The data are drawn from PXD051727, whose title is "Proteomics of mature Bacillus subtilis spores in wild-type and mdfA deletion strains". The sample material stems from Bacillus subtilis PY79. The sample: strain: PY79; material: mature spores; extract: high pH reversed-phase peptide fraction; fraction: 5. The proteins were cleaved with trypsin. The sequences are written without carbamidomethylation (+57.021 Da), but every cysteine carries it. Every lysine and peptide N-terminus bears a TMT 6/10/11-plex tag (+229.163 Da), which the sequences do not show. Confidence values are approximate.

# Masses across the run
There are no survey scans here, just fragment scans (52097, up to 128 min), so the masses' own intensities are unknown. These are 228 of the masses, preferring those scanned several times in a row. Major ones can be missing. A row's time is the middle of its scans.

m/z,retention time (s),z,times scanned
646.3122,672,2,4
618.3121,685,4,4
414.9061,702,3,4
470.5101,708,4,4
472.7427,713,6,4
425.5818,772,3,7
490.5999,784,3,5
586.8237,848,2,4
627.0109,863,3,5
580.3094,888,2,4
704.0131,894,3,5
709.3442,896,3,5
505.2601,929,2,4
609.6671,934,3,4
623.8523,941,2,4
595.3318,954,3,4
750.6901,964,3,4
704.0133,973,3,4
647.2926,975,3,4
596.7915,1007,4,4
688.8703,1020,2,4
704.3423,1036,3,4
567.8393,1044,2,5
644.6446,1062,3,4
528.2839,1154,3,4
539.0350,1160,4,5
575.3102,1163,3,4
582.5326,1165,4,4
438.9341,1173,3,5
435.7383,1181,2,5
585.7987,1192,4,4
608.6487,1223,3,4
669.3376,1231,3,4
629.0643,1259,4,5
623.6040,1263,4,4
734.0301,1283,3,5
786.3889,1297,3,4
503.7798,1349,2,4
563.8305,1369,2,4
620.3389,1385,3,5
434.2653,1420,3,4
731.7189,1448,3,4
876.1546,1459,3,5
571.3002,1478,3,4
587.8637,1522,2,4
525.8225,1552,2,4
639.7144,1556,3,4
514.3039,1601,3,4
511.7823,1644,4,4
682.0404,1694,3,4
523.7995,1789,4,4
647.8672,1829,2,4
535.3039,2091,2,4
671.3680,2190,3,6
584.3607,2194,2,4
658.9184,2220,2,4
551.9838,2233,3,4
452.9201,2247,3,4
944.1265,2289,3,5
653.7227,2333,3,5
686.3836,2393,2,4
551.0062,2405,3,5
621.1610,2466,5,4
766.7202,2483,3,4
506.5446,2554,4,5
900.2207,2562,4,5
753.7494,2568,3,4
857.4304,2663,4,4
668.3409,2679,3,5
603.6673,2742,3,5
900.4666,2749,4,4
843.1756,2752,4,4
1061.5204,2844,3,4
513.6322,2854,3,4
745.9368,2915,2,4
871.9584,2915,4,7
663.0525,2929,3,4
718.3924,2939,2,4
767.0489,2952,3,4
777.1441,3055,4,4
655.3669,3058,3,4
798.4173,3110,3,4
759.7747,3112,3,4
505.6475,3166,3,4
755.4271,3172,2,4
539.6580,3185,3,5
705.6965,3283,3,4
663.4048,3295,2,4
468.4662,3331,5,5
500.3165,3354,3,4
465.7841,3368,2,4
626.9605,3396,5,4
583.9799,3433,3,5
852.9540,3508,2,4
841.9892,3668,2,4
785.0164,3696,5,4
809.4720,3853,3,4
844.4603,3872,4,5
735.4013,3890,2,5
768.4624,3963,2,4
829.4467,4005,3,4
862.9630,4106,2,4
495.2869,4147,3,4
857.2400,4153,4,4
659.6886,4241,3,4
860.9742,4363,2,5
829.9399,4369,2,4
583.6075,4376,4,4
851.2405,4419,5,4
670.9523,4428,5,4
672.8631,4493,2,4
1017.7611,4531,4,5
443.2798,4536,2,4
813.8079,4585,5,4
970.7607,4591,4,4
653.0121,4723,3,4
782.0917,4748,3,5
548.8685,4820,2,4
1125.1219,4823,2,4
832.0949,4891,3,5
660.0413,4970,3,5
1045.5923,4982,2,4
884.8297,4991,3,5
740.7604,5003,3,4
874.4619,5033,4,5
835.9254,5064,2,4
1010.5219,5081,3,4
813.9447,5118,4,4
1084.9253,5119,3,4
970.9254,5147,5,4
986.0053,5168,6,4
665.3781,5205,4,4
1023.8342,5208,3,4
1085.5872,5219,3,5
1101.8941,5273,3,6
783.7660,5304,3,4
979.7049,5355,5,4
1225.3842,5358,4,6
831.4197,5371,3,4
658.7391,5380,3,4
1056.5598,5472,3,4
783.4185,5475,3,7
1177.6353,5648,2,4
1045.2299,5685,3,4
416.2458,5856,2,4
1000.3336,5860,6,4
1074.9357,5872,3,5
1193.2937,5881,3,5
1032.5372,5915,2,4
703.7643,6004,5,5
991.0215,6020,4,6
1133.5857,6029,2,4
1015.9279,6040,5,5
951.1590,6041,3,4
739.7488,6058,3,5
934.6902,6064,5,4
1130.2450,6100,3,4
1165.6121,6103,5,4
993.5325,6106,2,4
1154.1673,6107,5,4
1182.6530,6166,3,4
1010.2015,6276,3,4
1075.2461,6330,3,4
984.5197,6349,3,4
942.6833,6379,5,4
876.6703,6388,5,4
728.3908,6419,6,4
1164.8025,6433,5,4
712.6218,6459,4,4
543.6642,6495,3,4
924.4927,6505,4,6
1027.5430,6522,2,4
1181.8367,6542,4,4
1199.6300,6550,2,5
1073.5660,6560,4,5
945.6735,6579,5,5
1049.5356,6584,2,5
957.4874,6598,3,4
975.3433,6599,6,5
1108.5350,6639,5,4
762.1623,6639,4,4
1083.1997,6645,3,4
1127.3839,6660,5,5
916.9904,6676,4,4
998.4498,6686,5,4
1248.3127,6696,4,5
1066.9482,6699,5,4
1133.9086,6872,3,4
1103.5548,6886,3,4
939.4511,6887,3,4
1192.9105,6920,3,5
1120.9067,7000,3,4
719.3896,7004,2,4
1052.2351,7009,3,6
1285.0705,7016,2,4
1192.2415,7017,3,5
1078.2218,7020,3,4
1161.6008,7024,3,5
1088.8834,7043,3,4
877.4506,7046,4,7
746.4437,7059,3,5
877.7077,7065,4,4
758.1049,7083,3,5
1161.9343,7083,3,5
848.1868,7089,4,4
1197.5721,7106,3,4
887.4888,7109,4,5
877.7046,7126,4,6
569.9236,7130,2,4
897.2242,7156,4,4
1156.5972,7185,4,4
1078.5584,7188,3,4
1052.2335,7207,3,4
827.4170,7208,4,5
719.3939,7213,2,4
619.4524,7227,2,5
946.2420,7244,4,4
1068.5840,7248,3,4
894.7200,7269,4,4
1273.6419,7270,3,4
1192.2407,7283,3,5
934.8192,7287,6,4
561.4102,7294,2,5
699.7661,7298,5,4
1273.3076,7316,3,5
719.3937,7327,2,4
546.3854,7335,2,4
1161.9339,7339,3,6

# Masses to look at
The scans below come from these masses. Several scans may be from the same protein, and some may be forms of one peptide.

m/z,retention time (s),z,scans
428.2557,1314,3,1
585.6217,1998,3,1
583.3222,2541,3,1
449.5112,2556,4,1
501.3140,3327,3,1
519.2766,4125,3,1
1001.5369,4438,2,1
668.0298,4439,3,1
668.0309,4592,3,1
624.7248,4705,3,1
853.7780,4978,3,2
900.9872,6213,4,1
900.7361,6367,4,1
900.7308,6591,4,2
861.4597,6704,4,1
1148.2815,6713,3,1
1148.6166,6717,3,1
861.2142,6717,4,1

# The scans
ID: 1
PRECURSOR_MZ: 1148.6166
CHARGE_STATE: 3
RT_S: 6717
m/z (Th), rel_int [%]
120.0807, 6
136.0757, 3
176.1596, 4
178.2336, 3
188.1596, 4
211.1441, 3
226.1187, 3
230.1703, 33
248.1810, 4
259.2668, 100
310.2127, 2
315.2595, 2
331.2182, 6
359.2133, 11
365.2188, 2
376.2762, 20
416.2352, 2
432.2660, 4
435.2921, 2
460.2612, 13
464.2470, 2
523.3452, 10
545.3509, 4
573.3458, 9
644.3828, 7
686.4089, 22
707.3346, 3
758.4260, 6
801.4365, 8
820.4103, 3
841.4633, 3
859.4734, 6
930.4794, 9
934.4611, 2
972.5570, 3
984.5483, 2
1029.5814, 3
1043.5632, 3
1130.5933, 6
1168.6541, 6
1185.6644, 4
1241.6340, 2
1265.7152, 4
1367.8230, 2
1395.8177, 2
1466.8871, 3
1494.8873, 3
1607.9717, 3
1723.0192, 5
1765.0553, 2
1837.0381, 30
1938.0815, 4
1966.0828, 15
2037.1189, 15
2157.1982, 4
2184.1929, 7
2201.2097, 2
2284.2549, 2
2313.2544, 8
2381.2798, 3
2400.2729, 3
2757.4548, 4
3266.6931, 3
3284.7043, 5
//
Assignment: ETIANTLGRPLVLNDEAFQSIEDYFK as its M+2 isotope (0.95)
From: Putative competence-damage inducible protein (cinA, P46323)
Ion assignments:
376.2762	y1 +K
523.3452	y2 +F
686.4089	y3 +Y
801.4365	y4 +D
930.4794	y5 +E
1043.5632	y6 +I
1130.5933	y7 +S
359.2133	b1 +E
460.2612	b2 +T
573.3458	b3 +I
644.3828	b4 +A
758.4260	b5 +N
859.4734	b6 +T
972.5570	b7 +L
1029.5814	b8 +G
1395.8177	b11 +RPL
1494.8873	b12 +V
1607.9717	b13 +L
1837.0381	b15 +ND
1966.0828	b16 +E
2037.1189	b17 +A
2184.1929	b18 +F
1241.6340	y8-NH3
841.4633	b6-H2O
1168.6541	b9-NH3
1265.7152	b10-NH3
2381.2798	b20-H2O
331.2182	a1
432.2660	a2
545.3509	a3
1367.8230	a11
1466.8871	a12
1938.0815	a16
211.1441	internal PL
310.2127	internal PLV
120.0807	imm(F)
136.0757	imm(Y)
230.1703	cleaved tag

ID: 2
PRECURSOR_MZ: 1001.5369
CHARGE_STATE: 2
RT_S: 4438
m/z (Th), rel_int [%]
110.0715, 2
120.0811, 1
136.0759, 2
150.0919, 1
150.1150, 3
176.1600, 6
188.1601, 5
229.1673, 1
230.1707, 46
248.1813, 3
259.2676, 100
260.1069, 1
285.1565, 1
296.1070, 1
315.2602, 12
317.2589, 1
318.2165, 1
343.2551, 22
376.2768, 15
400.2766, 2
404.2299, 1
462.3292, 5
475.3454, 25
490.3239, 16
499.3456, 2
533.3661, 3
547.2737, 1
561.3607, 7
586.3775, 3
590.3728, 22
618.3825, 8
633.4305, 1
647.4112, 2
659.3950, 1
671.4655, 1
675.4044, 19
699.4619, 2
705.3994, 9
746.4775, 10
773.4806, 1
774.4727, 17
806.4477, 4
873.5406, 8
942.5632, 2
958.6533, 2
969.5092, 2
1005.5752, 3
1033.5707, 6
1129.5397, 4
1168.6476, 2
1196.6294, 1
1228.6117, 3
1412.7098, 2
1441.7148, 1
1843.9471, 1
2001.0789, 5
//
Assignment: LFAGGVVCYTN(+0.98)DVK (0.99)
From: Putative competence-damage inducible protein (cinA, P46323)
Ion assignments:
376.2768	y1 +K
475.3454	y2 +V
590.3728	y3 +D
705.3994	y4 +N(+0.98)
806.4477	y5 +T
969.5092	y6 +Y
1129.5397	y7 +C
1228.6117	y8 +V
1441.7148	y11 +GGV
343.2551	b1 +L
490.3239	b2 +F
561.3607	b3 +A
618.3825	b4 +G
675.4044	b5 +G
774.4727	b6 +V
873.5406	b7 +V
1033.5707	b8 +C
1196.6294	b9 +Y
1412.7098	b11 +TN(+0.98)
315.2602	a1
462.3292	a2
533.3661	a3
647.4112	a5
746.4775	a6
1005.5752	a8
1168.6476	a9
260.1069	internal VC
285.1565	internal AGGV
120.0811	imm(F)
136.0759	imm(Y)
230.1707	cleaved tag

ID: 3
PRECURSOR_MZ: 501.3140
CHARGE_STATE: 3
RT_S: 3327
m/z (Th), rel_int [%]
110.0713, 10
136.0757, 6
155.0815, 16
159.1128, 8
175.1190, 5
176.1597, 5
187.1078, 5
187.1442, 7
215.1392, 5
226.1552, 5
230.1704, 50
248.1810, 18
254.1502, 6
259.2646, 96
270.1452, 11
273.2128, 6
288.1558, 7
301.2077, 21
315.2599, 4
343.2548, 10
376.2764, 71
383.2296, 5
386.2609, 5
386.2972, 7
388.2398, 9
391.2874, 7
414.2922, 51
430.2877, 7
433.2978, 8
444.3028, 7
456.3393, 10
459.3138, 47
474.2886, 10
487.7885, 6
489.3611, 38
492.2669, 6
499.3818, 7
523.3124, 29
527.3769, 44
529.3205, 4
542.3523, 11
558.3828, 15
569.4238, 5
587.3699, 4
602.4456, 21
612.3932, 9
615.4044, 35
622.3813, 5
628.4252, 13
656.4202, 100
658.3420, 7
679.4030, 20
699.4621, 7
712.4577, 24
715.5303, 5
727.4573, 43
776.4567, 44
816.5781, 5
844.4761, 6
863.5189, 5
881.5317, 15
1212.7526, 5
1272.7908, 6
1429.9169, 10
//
Assignment: not identified

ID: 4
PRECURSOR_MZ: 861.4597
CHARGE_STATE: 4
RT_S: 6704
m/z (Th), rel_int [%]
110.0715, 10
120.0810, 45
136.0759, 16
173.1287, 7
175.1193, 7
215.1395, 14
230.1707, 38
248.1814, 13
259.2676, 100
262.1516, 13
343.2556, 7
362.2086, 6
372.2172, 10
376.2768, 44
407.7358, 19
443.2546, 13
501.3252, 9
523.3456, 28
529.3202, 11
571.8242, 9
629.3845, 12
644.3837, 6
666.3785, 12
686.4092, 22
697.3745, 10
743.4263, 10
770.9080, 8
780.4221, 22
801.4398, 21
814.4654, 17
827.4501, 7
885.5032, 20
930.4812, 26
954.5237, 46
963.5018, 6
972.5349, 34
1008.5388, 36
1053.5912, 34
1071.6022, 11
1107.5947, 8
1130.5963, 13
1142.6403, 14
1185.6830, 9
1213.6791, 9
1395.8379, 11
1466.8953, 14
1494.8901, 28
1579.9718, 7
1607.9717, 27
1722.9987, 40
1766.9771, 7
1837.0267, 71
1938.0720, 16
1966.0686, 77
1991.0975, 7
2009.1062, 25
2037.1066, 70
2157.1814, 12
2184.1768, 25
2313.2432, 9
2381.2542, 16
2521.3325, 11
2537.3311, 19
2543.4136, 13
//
Assignment: ETIANTLGRPLVLN(+0.98)DEAFQSIEDYFK (0.45); else ETIANTLGRPLVLNDEAFQSIEDYFK as its M+1 isotope (0.25); else ETIANTLGRPLVLNDEAFQ(+0.98)SIEDYFK (0.20)
A deamidated peptide is hard to tell from a heavier isotope of the unmodified one.
From: Putative competence-damage inducible protein (cinA, P46323)
Ion assignments, assuming the first:
376.2768	y1 +K
523.3456	y2 +F
686.4092	y3 +Y
801.4398	y4 +D
930.4812	y5 +E
1130.5963	y7 +SI
644.3837	b4
1185.6830	b9
1494.8901	b12 +PLV
1607.9717	b13 +L
1722.9987	b14 +N(+0.98)
2313.2432	b19
1466.8953	a12
1579.9718	a13
120.0810	imm(F)
136.0759	imm(Y)
230.1707	cleaved tag

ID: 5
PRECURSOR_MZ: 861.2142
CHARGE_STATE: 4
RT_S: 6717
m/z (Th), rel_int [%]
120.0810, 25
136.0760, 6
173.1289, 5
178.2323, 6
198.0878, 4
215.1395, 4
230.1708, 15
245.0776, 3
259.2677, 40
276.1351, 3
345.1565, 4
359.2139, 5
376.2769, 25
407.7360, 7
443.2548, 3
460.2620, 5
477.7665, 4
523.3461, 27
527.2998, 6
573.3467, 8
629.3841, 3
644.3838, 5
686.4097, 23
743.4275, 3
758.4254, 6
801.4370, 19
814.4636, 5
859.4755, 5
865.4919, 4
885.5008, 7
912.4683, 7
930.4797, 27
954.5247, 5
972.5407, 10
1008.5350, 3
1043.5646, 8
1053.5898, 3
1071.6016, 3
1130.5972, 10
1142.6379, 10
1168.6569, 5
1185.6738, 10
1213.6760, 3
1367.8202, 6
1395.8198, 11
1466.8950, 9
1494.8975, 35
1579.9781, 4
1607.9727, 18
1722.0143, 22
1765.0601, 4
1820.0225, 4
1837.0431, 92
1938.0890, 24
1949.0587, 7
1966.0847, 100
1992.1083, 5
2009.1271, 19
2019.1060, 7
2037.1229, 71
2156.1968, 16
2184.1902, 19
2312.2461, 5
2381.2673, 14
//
Assignment: ETIANTLGRPLVLNDEAFQSIEDYFK (0.99)
From: Putative competence-damage inducible protein (cinA, P46323)
Ion assignments:
376.2769	y1 +K
523.3461	y2 +F
686.4097	y3 +Y
801.4370	y4 +D
930.4797	y5 +E
1043.5646	y6 +I
1130.5972	y7 +S
359.2139	b1 +E
460.2620	b2 +T
573.3467	b3 +I
644.3838	b4 +A
758.4254	b5 +N
859.4755	b6 +T
1185.6738	b9 +LGR
1395.8198	b11 +PL
1494.8975	b12 +V
1607.9727	b13 +L
1722.0143	b14 +N
1837.0431	b15 +D
1966.0847	b16 +E
2037.1229	b17 +A
2184.1902	b18 +F
2312.2461	b19 +Q
912.4683	y5-H2O
1168.6569	b9-NH3
1820.0225	b15-NH3
1949.0587	b16-NH3
2019.1060	b17-H2O
2381.2673	b20-H2O
1367.8202	a11
1466.8950	a12
1579.9781	a13
1938.0890	a16
2009.1271	a17
2156.1968	a18
215.1395	internal TI
245.0776	internal DE
276.1351	internal FQ
120.0810	imm(F)
136.0760	imm(Y)
230.1708	cleaved tag

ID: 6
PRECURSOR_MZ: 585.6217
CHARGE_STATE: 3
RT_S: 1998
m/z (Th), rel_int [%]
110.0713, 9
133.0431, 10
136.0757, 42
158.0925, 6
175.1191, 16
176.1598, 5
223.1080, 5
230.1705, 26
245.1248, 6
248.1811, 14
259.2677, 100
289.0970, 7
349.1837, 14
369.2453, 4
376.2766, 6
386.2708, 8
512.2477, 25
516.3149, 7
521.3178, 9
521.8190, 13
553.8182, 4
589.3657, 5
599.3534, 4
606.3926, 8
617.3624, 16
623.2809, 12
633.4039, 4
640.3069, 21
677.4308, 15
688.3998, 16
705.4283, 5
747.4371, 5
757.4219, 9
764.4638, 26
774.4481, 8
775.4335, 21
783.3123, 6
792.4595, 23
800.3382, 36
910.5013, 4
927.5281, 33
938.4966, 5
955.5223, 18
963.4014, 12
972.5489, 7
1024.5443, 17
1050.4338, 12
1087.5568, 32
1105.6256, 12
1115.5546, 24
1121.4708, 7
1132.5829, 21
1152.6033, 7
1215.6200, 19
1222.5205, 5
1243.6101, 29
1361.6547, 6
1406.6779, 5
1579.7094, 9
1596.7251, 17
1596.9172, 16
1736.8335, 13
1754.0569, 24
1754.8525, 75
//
Assignment: RFTASYCQYSSR (0.99)
From: scyllo-inositol 2-dehydrogenase (NADP(+)) IolU (iolU, O05265)
Ion assignments:
175.1191	y1 +R
349.1837	y3 +SS
512.2477	y4 +Y
640.3069	y5 +Q
800.3382	y6 +C
963.4014	y7 +Y
1050.4338	y8 +S
1121.4708	y9 +A
1222.5205	y10 +T
386.2708	b1 +R
705.4283	b4 +FTA
792.4595	b5 +S
955.5223	b6 +Y
1115.5546	b7 +C
1243.6101	b8 +Q
1406.6779	b9 +Y
158.0925	y1-NH3
245.1248	y2-NH3
623.2809	y5-NH3
783.3123	y6-NH3
516.3149	b2-NH3
617.3624	b3-NH3
688.3998	b4-NH3
774.4481	b5-H2O
775.4335	b5-NH3
938.4966	b6-NH3
606.3926	a3
677.4308	a4
764.4638	a5
927.5281	a6
1087.5568	a7
1215.6200	a8
1754.8525	prec
289.0970	internal CQ
133.0431	imm(C(cam))
136.0757	imm(Y)
230.1705	cleaved tag

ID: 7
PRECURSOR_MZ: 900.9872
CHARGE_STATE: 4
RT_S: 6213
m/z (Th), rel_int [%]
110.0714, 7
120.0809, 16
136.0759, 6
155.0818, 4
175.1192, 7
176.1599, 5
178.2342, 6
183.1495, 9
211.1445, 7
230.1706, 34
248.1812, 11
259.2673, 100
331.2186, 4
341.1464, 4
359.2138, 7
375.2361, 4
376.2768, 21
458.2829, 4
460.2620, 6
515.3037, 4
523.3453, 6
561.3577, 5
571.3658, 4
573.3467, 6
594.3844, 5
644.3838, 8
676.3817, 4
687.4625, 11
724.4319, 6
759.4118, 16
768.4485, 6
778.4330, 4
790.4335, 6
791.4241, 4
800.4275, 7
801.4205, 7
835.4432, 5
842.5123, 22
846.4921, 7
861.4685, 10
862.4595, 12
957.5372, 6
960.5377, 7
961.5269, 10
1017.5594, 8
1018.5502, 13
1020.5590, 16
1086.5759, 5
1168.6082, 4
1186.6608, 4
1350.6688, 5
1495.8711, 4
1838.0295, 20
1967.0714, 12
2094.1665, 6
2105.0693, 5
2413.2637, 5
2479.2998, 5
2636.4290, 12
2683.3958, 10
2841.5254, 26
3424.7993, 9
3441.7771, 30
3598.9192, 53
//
Assignment: ETIAN(+0.98)TLGRPLVLNDEAFQSIEDYFKR as its M+2 isotope (0.90)
From: Putative competence-damage inducible protein (cinA, P46323)
Ion assignments:
175.1192	y1 +R
842.5123	y4 +YFK
957.5372	y5 +D
1086.5759	y6 +E
2413.2637	y18
359.2138	b1 +E
460.2620	b2 +T
573.3467	b3 +I
644.3838	b4 +A
759.4118	b5 +N(+0.98)
1186.6608	b9
1495.8711	b12 +PLV
1838.0295	b15 +LND
1967.0714	b16 +E
3424.7993	b26
331.2186	a1
3598.9192	prec
120.0809	imm(F)
136.0759	imm(Y)
230.1706	cleaved tag

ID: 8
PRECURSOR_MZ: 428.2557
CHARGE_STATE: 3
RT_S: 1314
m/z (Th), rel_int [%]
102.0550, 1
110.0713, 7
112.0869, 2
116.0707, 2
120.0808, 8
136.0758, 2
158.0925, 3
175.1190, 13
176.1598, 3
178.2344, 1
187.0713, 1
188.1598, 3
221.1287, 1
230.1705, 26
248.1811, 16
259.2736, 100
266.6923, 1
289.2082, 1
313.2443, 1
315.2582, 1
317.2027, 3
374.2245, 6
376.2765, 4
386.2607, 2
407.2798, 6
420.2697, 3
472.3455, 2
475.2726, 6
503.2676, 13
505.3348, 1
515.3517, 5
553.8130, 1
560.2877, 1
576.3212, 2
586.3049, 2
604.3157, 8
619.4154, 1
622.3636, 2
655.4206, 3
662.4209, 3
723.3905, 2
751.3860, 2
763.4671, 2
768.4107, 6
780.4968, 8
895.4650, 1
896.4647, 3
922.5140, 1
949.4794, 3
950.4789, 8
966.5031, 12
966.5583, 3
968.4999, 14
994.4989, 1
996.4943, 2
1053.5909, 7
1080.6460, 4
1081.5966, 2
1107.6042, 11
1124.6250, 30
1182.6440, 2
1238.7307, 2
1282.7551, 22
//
Assignment: SGETFKR (0.99)
From: Uncharacterized metallophosphoesterase-like protein YydB (yydB, Q45600)
Ion assignments:
175.1190	y1 +R
266.6923	y2²⁺ +K
780.4968	y4 +TF
966.5583	y6 +GE
317.2027	b1 +S
374.2245	b2 +G
503.2676	b3 +E
604.3157	b4 +T
751.3860	b5 +F
158.0925	y1-NH3
515.3517	y2-NH3
662.4209	y3-NH3
763.4671	y4-NH3
586.3049	b4-H2O
289.2082	a1
475.2726	a3
576.3212	a4
723.3905	a5
1282.7551	prec
102.0550	imm(E)
112.0869	imm(R-NH3)
120.0808	imm(F)
230.1705	cleaved tag

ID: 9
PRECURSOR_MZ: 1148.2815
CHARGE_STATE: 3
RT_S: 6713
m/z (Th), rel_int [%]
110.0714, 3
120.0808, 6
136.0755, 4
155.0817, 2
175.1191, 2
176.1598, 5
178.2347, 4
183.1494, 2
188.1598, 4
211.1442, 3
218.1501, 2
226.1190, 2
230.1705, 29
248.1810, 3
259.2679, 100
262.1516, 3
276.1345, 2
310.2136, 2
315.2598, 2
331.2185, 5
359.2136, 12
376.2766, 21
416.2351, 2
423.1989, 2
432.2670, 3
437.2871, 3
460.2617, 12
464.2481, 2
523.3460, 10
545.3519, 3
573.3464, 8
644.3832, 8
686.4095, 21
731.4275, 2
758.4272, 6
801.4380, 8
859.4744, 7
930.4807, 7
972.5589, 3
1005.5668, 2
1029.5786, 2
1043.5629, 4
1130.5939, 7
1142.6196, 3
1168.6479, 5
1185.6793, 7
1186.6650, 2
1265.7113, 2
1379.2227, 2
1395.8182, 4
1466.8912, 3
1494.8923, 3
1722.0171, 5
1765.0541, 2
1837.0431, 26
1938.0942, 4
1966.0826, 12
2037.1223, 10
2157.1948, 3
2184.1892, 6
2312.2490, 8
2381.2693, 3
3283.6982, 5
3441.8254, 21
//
Assignment: ETIANTLGRPLVLNDEAFQSIEDYFK as its M+1 isotope (0.98)
From: Putative competence-damage inducible protein (cinA, P46323)
Ion assignments:
376.2766	y1 +K
523.3460	y2 +F
686.4095	y3 +Y
801.4380	y4 +D
930.4807	y5 +E
1043.5629	y6 +I
1130.5939	y7 +S
359.2136	b1 +E
460.2617	b2 +T
573.3464	b3 +I
644.3832	b4 +A
758.4272	b5 +N
859.4744	b6 +T
972.5589	b7 +L
1029.5786	b8 +G
1185.6793	b9 +R
1395.8182	b11 +PL
1494.8923	b12 +V
1722.0171	b14 +LN
1837.0431	b15 +D
1966.0826	b16 +E
2037.1223	b17 +A
2184.1892	b18 +F
2312.2490	b19 +Q
1168.6479	b9-NH3
1265.7113	b10-NH3
2381.2693	b20-H2O
331.2185	a1
432.2670	a2
545.3519	a3
1466.8912	a12
1938.0942	a16
3441.8254	prec
183.1494	internal PL-CO
211.1442	internal PL
276.1345	internal FQ
310.2136	internal PLV
120.0808	imm(F)
136.0755	imm(Y)
230.1705	cleaved tag

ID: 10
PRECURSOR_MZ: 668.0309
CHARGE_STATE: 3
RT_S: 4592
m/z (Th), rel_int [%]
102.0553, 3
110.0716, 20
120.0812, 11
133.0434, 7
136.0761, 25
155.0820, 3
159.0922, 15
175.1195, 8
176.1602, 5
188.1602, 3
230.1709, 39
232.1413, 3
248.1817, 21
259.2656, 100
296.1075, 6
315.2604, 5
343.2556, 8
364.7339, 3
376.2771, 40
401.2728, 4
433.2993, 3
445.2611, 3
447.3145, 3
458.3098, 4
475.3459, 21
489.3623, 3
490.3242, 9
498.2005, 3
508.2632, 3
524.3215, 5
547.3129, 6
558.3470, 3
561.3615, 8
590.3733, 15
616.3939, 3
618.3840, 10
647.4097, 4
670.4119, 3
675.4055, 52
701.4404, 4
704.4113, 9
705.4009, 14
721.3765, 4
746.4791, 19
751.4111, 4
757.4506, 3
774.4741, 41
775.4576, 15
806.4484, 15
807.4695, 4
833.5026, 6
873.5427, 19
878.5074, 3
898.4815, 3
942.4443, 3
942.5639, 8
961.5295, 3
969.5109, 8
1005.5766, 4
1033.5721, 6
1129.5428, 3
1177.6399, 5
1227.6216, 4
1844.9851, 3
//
Same neutral mass as scan 2, in a different charge state, but 3 min later. Shared peaks include scan 2's b8, y1, y2, y3, y4, y5, y6 and y7.
Assignment: LFAGGVVCYTN(+0.98)DVK (0.99)
From: Putative competence-damage inducible protein (cinA, P46323)
Ion assignments:
376.2771	y1 +K
475.3459	y2 +V
590.3733	y3 +D
705.4009	y4 +N(+0.98)
806.4484	y5 +T
969.5109	y6 +Y
1129.5428	y7 +C
343.2556	b1 +L
490.3242	b2 +F
561.3615	b3 +A
618.3840	b4 +G
675.4055	b5 +G
774.4741	b6 +V
873.5427	b7 +V
1033.5721	b8 +C
315.2604	a1
647.4097	a5
746.4791	a6
1005.5766	a8
120.0812	imm(F)
133.0434	imm(C(cam))
136.0761	imm(Y)
230.1709	cleaved tag

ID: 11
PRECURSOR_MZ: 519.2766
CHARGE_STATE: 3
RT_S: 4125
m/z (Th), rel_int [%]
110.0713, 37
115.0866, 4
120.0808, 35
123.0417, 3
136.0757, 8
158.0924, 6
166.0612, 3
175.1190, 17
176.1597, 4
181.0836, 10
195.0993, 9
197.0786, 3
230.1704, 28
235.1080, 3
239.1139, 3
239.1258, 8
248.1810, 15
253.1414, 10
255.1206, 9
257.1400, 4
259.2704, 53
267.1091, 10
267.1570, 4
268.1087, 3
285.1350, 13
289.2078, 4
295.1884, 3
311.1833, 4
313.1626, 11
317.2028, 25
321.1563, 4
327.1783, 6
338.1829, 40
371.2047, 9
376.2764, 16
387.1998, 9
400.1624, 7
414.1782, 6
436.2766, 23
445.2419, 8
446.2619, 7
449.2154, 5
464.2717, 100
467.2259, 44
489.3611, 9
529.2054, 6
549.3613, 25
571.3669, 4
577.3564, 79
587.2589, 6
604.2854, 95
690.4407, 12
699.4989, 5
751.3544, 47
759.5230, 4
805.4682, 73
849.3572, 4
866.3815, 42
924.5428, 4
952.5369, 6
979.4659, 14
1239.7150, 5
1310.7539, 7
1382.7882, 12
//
Assignment: SFIIDFHEYR (0.99)
From: Uncharacterized metallophosphoesterase-like protein YydB (yydB, Q45600)
Ion assignments:
175.1190	y1 +R
338.1829	y2 +Y
467.2259	y3 +E
604.2854	y4 +H
751.3544	y5 +F
866.3815	y6 +D
979.4659	y7 +I
317.2028	b1 +S
464.2717	b2 +F
577.3564	b3 +I
690.4407	b4 +I
805.4682	b5 +D
952.5369	b6 +F
158.0924	y1-NH3
321.1563	y2-NH3
449.2154	y3-H2O
587.2589	y4-NH3
849.3572	y6-NH3
446.2619	b2-H2O
289.2078	a1
436.2766	a2
549.3613	a3
924.5428	a6
239.1139	internal HE-CO
257.1400	internal FH-CO
267.1091	internal HE
285.1350	internal FH
400.1624	internal DFH
414.1782	internal FHE
529.2054	internal DFHE
110.0713	imm(H)
120.0808	imm(F)
136.0757	imm(Y)
230.1704	cleaved tag

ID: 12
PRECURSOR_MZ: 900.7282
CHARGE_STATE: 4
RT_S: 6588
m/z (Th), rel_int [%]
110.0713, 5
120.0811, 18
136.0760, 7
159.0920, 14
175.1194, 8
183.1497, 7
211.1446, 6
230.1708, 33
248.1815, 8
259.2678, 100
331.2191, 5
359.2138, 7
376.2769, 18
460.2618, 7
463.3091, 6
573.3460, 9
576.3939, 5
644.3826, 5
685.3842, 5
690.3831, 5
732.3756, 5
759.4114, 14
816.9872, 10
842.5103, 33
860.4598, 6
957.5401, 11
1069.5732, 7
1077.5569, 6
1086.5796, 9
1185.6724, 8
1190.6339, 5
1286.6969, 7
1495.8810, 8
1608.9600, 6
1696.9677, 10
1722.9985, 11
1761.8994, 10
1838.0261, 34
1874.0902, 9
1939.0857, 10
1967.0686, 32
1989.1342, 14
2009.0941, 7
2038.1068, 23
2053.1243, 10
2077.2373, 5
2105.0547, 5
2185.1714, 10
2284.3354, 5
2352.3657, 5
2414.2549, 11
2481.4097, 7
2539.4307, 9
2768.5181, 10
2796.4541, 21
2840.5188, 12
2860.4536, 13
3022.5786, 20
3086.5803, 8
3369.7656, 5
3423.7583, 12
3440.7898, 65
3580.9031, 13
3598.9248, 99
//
Relative to scan 5, this peptide measures about 158.06 Da heavier. Shared peaks include scan 5's b1, b2, b3 and b4.
Assignment: ETIAN(+0.98)TLGRPLVLNDEAFQ(+0.98)SIEDYFKR (0.55); else ETIAN(+0.98)TLGRPLVLNDEAFQSIEDYFKR as its M+1 isotope (0.40)
A deamidated peptide is hard to tell from a heavier isotope of the unmodified one.
From: Putative competence-damage inducible protein (cinA, P46323)
Ion assignments, assuming the first:
175.1194	y1 +R
842.5103	y4 +YFK
957.5401	y5 +D
1086.5796	y6 +E
1286.6969	y8 +SI
2105.0547	y15
2414.2549	y18 +PLV
359.2138	b1 +E
460.2618	b2 +T
573.3460	b3 +I
644.3826	b4 +A
759.4114	b5 +N(+0.98)
860.4598	b6 +T
1495.8810	b12
1608.9600	b13 +L
1722.9985	b14 +N
1838.0261	b15 +D
1967.0686	b16 +E
2038.1068	b17 +A
2185.1714	b18 +F
331.2191	a1
1939.0857	a16
120.0811	imm(F)
136.0760	imm(Y)
230.1708	cleaved tag

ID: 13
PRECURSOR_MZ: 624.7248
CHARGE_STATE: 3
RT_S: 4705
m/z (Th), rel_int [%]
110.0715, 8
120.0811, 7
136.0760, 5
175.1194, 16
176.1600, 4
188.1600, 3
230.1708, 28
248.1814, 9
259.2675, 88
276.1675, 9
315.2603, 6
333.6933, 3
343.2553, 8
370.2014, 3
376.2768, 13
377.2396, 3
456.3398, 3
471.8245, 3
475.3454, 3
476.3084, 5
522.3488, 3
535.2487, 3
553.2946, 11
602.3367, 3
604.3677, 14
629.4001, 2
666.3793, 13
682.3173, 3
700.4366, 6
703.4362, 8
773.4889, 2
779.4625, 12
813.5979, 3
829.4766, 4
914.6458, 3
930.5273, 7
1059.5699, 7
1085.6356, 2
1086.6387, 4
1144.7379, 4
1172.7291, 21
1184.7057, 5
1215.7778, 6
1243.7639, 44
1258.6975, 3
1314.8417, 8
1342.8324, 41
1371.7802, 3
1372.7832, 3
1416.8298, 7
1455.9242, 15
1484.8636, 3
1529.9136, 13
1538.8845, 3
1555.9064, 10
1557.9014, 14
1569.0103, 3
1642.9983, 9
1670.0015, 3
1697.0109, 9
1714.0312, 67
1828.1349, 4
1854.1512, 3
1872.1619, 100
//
Assignment: LLKETEAVILER (0.99)
From: Putative competence-damage inducible protein (cinA, P46323)
Ion assignments:
175.1194	y1 +R
629.4001	y5
700.4366	y6 +A
829.4766	y7 +E
930.5273	y8 +T
1059.5699	y9 +E
1416.8298	y10 +K
1529.9136	y11 +L
343.2553	b1 +L
456.3398	b2 +L
813.5979	b3 +K
471.8245	b4²⁺ +E
522.3488	b5²⁺ +T
1172.7291	b6 +E
1243.7639	b7 +A
1342.8324	b8 +V
1455.9242	b9 +I
1569.0103	b10 +L
315.2603	a1
1144.7379	a6
1215.7778	a7
1314.8417	a8
1872.1619	prec
230.1708	cleaved tag

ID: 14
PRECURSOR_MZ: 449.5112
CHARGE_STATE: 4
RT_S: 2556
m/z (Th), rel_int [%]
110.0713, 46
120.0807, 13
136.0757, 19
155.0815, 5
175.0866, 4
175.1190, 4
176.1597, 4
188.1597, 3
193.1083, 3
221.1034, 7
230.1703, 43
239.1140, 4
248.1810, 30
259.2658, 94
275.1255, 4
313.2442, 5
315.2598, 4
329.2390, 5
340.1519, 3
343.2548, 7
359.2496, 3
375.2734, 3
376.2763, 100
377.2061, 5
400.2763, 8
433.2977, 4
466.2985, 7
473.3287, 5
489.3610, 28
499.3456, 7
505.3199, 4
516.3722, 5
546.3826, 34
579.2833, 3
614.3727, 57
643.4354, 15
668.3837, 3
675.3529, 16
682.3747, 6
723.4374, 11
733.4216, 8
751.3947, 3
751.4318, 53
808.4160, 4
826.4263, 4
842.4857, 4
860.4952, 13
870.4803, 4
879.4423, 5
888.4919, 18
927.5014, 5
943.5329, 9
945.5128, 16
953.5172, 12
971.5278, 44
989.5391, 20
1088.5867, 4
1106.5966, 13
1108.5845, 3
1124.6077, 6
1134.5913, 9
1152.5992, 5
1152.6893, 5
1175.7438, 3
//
Assignment: IGVDHHTYPGLK (0.99)
From: Uncharacterized HTH-type transcriptional regulator YdeF (ydeF, P96663)
Ion assignments:
376.2763	y1 +K
489.3610	y2 +L
546.3826	y3 +G
643.4354	y4 +P
343.2548	b1 +I
400.2763	b2 +G
499.3456	b3 +V
614.3727	b4 +D
751.4318	b5 +H
888.4919	b6 +H
989.5391	b7 +T
1152.5992	b8 +Y
359.2496	y1-NH3
733.4216	b5-H2O
870.4803	b6-H2O
971.5278	b7-H2O
1134.5913	b8-H2O
315.2598	a1
723.4374	a5
860.4952	a6
1124.6077	a8
155.0815	internal PG
221.1034	internal HT-H2O
239.1140	internal HT
275.1255	internal HH
110.0713	imm(H)
136.0757	imm(Y)
230.1703	cleaved tag

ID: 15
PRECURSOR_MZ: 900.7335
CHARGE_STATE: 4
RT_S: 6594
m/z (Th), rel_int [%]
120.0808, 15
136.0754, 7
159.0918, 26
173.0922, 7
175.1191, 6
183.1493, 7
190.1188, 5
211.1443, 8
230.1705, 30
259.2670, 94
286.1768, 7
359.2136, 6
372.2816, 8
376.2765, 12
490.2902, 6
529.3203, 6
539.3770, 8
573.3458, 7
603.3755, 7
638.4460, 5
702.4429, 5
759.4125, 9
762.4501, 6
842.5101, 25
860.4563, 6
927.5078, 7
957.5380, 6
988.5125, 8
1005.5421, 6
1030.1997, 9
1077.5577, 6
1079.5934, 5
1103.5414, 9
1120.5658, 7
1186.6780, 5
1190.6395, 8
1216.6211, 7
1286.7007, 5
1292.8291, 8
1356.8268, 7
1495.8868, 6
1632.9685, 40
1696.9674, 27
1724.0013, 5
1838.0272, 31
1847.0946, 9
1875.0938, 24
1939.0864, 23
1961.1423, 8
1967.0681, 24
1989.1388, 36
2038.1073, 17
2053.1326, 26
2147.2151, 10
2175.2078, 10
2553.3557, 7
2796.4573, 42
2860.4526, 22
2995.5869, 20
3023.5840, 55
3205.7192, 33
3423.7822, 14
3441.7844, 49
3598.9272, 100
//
Assignment: ETIAN(+0.98)TLGRPLVLNDEAFQSIEDYFKR as its M+1 isotope (0.85)
From: Putative competence-damage inducible protein (cinA, P46323)
Ion assignments:
175.1191	y1 +R
842.5101	y4 +YFK
957.5380	y5 +D
1286.7007	y8 +SIE
359.2136	b1 +E
573.3458	b3 +TI
759.4125	b5 +AN(+0.98)
860.4563	b6 +T
1838.0272	b15
1967.0681	b16 +E
2038.1073	b17 +A
1939.0864	a16
3598.9272	prec
120.0808	imm(F)
136.0754	imm(Y)
230.1705	cleaved tag

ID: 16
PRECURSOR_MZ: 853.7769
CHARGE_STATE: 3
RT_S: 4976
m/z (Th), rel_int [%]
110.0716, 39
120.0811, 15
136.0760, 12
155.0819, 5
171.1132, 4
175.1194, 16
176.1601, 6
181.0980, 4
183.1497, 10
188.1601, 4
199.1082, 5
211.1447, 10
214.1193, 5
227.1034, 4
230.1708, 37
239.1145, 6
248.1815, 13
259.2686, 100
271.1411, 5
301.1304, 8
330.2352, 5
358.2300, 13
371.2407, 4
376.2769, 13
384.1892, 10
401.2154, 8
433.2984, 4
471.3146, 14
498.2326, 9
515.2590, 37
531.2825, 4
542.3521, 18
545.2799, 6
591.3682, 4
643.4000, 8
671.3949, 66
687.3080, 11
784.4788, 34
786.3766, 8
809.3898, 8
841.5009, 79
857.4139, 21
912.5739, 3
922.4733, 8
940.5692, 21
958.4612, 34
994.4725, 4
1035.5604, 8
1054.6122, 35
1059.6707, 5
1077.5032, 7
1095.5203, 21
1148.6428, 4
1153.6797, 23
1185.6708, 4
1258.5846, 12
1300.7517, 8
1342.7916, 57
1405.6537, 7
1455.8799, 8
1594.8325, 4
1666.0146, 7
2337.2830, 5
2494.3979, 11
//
Assignment: QLAEIGVNVFYHTAVGDNPER as its M+1 isotope (0.99)
From: Putative competence-damage inducible protein (cinA, P46323)
Ion assignments:
175.1194	y1 +R
401.2154	y3 +PE
515.2590	y4 +N
687.3080	y6 +GD
786.3766	y7 +V
857.4139	y8 +A
958.4612	y9 +T
1095.5203	y10 +H
1258.5846	y11 +Y
1405.6537	y12 +F
358.2300	b1 +Q
471.3146	b2 +L
542.3521	b3 +A
671.3949	b4 +E
784.4788	b5 +I
841.5009	b6 +G
940.5692	b7 +V
1054.6122	b8 +N
1153.6797	b9 +V
1300.7517	b10 +F
384.1892	y3-NH3
498.2326	y4-NH3
1077.5032	y10-H2O
330.2352	a1
643.4000	a4
912.5739	a7
171.1132	internal IG
199.1082	internal PE-CO
214.1193	internal VN
227.1034	internal PE
239.1145	internal HT
271.1411	internal GVN
301.1304	internal YH
110.0716	imm(H)
120.0811	imm(F)
136.0760	imm(Y)
230.1708	cleaved tag

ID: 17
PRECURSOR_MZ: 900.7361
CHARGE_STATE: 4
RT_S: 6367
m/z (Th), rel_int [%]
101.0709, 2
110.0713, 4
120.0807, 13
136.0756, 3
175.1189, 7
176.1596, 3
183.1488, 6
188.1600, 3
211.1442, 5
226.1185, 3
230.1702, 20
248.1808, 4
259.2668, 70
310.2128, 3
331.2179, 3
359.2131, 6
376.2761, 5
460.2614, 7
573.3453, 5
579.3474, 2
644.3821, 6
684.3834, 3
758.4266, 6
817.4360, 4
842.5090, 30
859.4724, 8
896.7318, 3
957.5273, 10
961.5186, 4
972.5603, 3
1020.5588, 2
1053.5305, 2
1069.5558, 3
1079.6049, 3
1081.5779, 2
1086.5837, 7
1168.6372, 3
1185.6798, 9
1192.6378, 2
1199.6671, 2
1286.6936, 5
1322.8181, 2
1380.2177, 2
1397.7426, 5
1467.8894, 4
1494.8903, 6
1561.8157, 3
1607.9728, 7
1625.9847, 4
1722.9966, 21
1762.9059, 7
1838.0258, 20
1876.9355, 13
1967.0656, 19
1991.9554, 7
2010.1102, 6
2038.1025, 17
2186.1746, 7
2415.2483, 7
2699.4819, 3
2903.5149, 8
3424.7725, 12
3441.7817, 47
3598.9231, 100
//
Assignment: ETIANTLGRPLVLN(+0.98)DEAFQSIEDYFKR as its M+1 isotope (0.90)
From: Putative competence-damage inducible protein (cinA, P46323)
Ion assignments:
175.1189	y1 +R
842.5090	y4 +YFK
957.5273	y5 +D
1086.5837	y6 +E
1199.6671	y7 +I
1286.6936	y8 +S
1561.8157	y10 +FQ
1876.9355	y13 +DEA
1991.9554	y14 +N(+0.98)
359.2131	b1 +E
460.2614	b2 +T
573.3453	b3 +I
644.3821	b4 +A
758.4266	b5 +N
859.4724	b6 +T
972.5603	b7 +L
1185.6798	b9 +GR
1494.8903	b12 +PLV
1607.9728	b13 +L
1722.9966	b14 +N(+0.98)
1838.0258	b15 +D
1967.0656	b16 +E
2038.1025	b17 +A
1069.5558	y6-NH3
331.2179	a1
2010.1102	a17
3598.9231	prec
183.1488	internal PL-CO
211.1442	internal PL
310.2128	internal PLV
101.0709	imm(Q)
120.0807	imm(F)
136.0756	imm(Y)
230.1702	cleaved tag

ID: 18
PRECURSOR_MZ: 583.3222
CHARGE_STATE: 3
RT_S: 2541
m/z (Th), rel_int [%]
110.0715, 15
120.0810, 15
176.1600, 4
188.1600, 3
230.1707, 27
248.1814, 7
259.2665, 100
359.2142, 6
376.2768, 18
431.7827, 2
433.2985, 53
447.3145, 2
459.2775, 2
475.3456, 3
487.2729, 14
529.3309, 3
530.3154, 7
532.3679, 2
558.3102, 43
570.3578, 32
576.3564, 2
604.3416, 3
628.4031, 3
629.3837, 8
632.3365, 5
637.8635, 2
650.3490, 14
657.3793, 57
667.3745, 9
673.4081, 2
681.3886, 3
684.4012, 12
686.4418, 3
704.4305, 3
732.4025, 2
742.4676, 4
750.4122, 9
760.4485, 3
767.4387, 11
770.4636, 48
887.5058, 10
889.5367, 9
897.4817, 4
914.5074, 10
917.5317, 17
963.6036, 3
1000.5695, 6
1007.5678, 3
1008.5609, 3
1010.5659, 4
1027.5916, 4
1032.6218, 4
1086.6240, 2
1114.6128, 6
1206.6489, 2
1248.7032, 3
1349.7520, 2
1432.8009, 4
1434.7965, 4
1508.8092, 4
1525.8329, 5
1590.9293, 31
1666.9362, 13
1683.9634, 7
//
Assignment: EQAVLFM(+15.99)NHGK (0.99)
From: scyllo-inositol 2-dehydrogenase (NADP(+)) IolU (iolU, O05265)
Ion assignments:
376.2768	y1 +K
433.2985	y2 +G
570.3578	y3 +H
684.4012	y4 +N
359.2142	b1 +E
487.2729	b2 +Q
558.3102	b3 +A
657.3793	b4 +V
770.4636	b5 +L
917.5317	b6 +F
667.3745	y4-NH3
767.4387	y5-CH4SO
914.5074	y6-CH4SO
1027.5916	y7-CH4SO
1000.5695	b7-CH4SO
1114.6128	b8-CH4SO
459.2775	a2
530.3154	a3
629.3837	a4
742.4676	a5
889.5367	a6
110.0715	imm(H)
120.0810	imm(F)
230.1707	cleaved tag

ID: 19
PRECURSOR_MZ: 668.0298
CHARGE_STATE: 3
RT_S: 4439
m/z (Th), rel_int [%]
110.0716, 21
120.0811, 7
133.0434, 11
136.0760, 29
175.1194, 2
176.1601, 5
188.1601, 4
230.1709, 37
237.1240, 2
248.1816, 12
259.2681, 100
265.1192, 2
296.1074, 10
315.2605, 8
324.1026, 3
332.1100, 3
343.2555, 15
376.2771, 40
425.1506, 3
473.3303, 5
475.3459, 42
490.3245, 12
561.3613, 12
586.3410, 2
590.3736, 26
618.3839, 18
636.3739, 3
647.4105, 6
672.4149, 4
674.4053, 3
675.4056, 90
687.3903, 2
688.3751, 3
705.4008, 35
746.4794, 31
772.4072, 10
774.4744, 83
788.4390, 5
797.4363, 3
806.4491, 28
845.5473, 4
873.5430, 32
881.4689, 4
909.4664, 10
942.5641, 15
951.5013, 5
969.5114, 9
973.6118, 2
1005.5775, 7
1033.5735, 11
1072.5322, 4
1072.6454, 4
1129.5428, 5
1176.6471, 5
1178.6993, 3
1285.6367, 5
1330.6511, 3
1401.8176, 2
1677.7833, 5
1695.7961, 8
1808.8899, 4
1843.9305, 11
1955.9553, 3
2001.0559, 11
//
Same precursor as scan 10, but 3 min earlier. The peaks in common include scan 10's b8, y1, y2, y3, y4, y5, y6 and y7.
Assignment: LFAGGVVCYTN(+0.98)DVK (0.99)
From: Putative competence-damage inducible protein (cinA, P46323)
Ion assignments:
376.2771	y1 +K
475.3459	y2 +V
590.3736	y3 +D
705.4008	y4 +N(+0.98)
806.4491	y5 +T
969.5114	y6 +Y
1129.5428	y7 +C
343.2555	b1 +L
490.3245	b2 +F
561.3613	b3 +A
618.3839	b4 +G
675.4056	b5 +G
774.4744	b6 +V
873.5430	b7 +V
1033.5735	b8 +C
687.3903	y4-H2O
688.3751	y4-NH3
788.4390	y5-H2O
951.5013	y6-H2O
315.2605	a1
647.4105	a5
746.4794	a6
845.5473	a7
1005.5775	a8
237.1240	internal YT-CO
265.1192	internal YT
296.1074	internal CY-CO
324.1026	internal CY
332.1100	internal TN(+0.98)D
425.1506	internal CYT
120.0811	imm(F)
133.0434	imm(C(cam))
136.0760	imm(Y)
230.1709	cleaved tag

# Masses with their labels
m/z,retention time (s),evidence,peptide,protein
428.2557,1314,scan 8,SGETFKR,yydB
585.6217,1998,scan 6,RFTASYCQYSSR,iolU
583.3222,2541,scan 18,EQAVLFM(+15.99)NHGK,iolU
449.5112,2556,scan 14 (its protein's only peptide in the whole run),IGVDHHTYPGLK,ydeF (rests on one peptide)
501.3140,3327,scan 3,no label,-
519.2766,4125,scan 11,SFIIDFHEYR,yydB
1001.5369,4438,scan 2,LFAGGVVCYTN(+0.98)DVK,cinA
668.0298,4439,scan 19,LFAGGVVCYTN(+0.98)DVK,cinA
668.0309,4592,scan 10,LFAGGVVCYTN(+0.98)DVK,cinA
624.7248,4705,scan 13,LLKETEAVILER,cinA
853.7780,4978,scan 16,QLAEIGVNVFYHTAVGDNPER as its M+1 isotope,cinA
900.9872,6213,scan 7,ETIAN(+0.98)TLGRPLVLNDEAFQSIEDYFKR as its M+2 isotope,cinA
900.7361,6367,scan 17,ETIANTLGRPLVLN(+0.98)DEAFQSIEDYFKR as its M+1 isotope,cinA
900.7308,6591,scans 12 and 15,ETIAN(+0.98)TLGRPLVLNDEAFQSIEDYFKR as its M+1 isotope,cinA
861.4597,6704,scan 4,ETIANTLGRPLVLN(+0.98)DEAFQSIEDYFK (uncertain),cinA
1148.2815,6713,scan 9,ETIANTLGRPLVLNDEAFQSIEDYFK as its M+1 isotope,cinA
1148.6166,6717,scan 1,ETIANTLGRPLVLNDEAFQSIEDYFK as its M+2 isotope,cinA
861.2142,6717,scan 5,ETIANTLGRPLVLNDEAFQSIEDYFK,cinA

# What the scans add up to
- Scans 1, 2, 4, 5, 7, 9, 10, 12, 13, 15, 16, 17 and 19: 5 peptides of Putative competence-damage inducible protein (cinA, P46323). These scans cover residues 32-52, 83-109, 239-250 and 302-315 of its 416 residues.
- Scans 6 and 18: 2 peptides of scyllo-inositol 2-dehydrogenase (NADP(+)) IolU (iolU, O05265). These scans cover residues 78-88 and 144-155 of its 328 residues.
- Scans 8 and 11: 2 peptides of Uncharacterized metallophosphoesterase-like protein YydB (yydB, Q45600). These scans cover residues 339-348 and 373-379 of its 481 residues.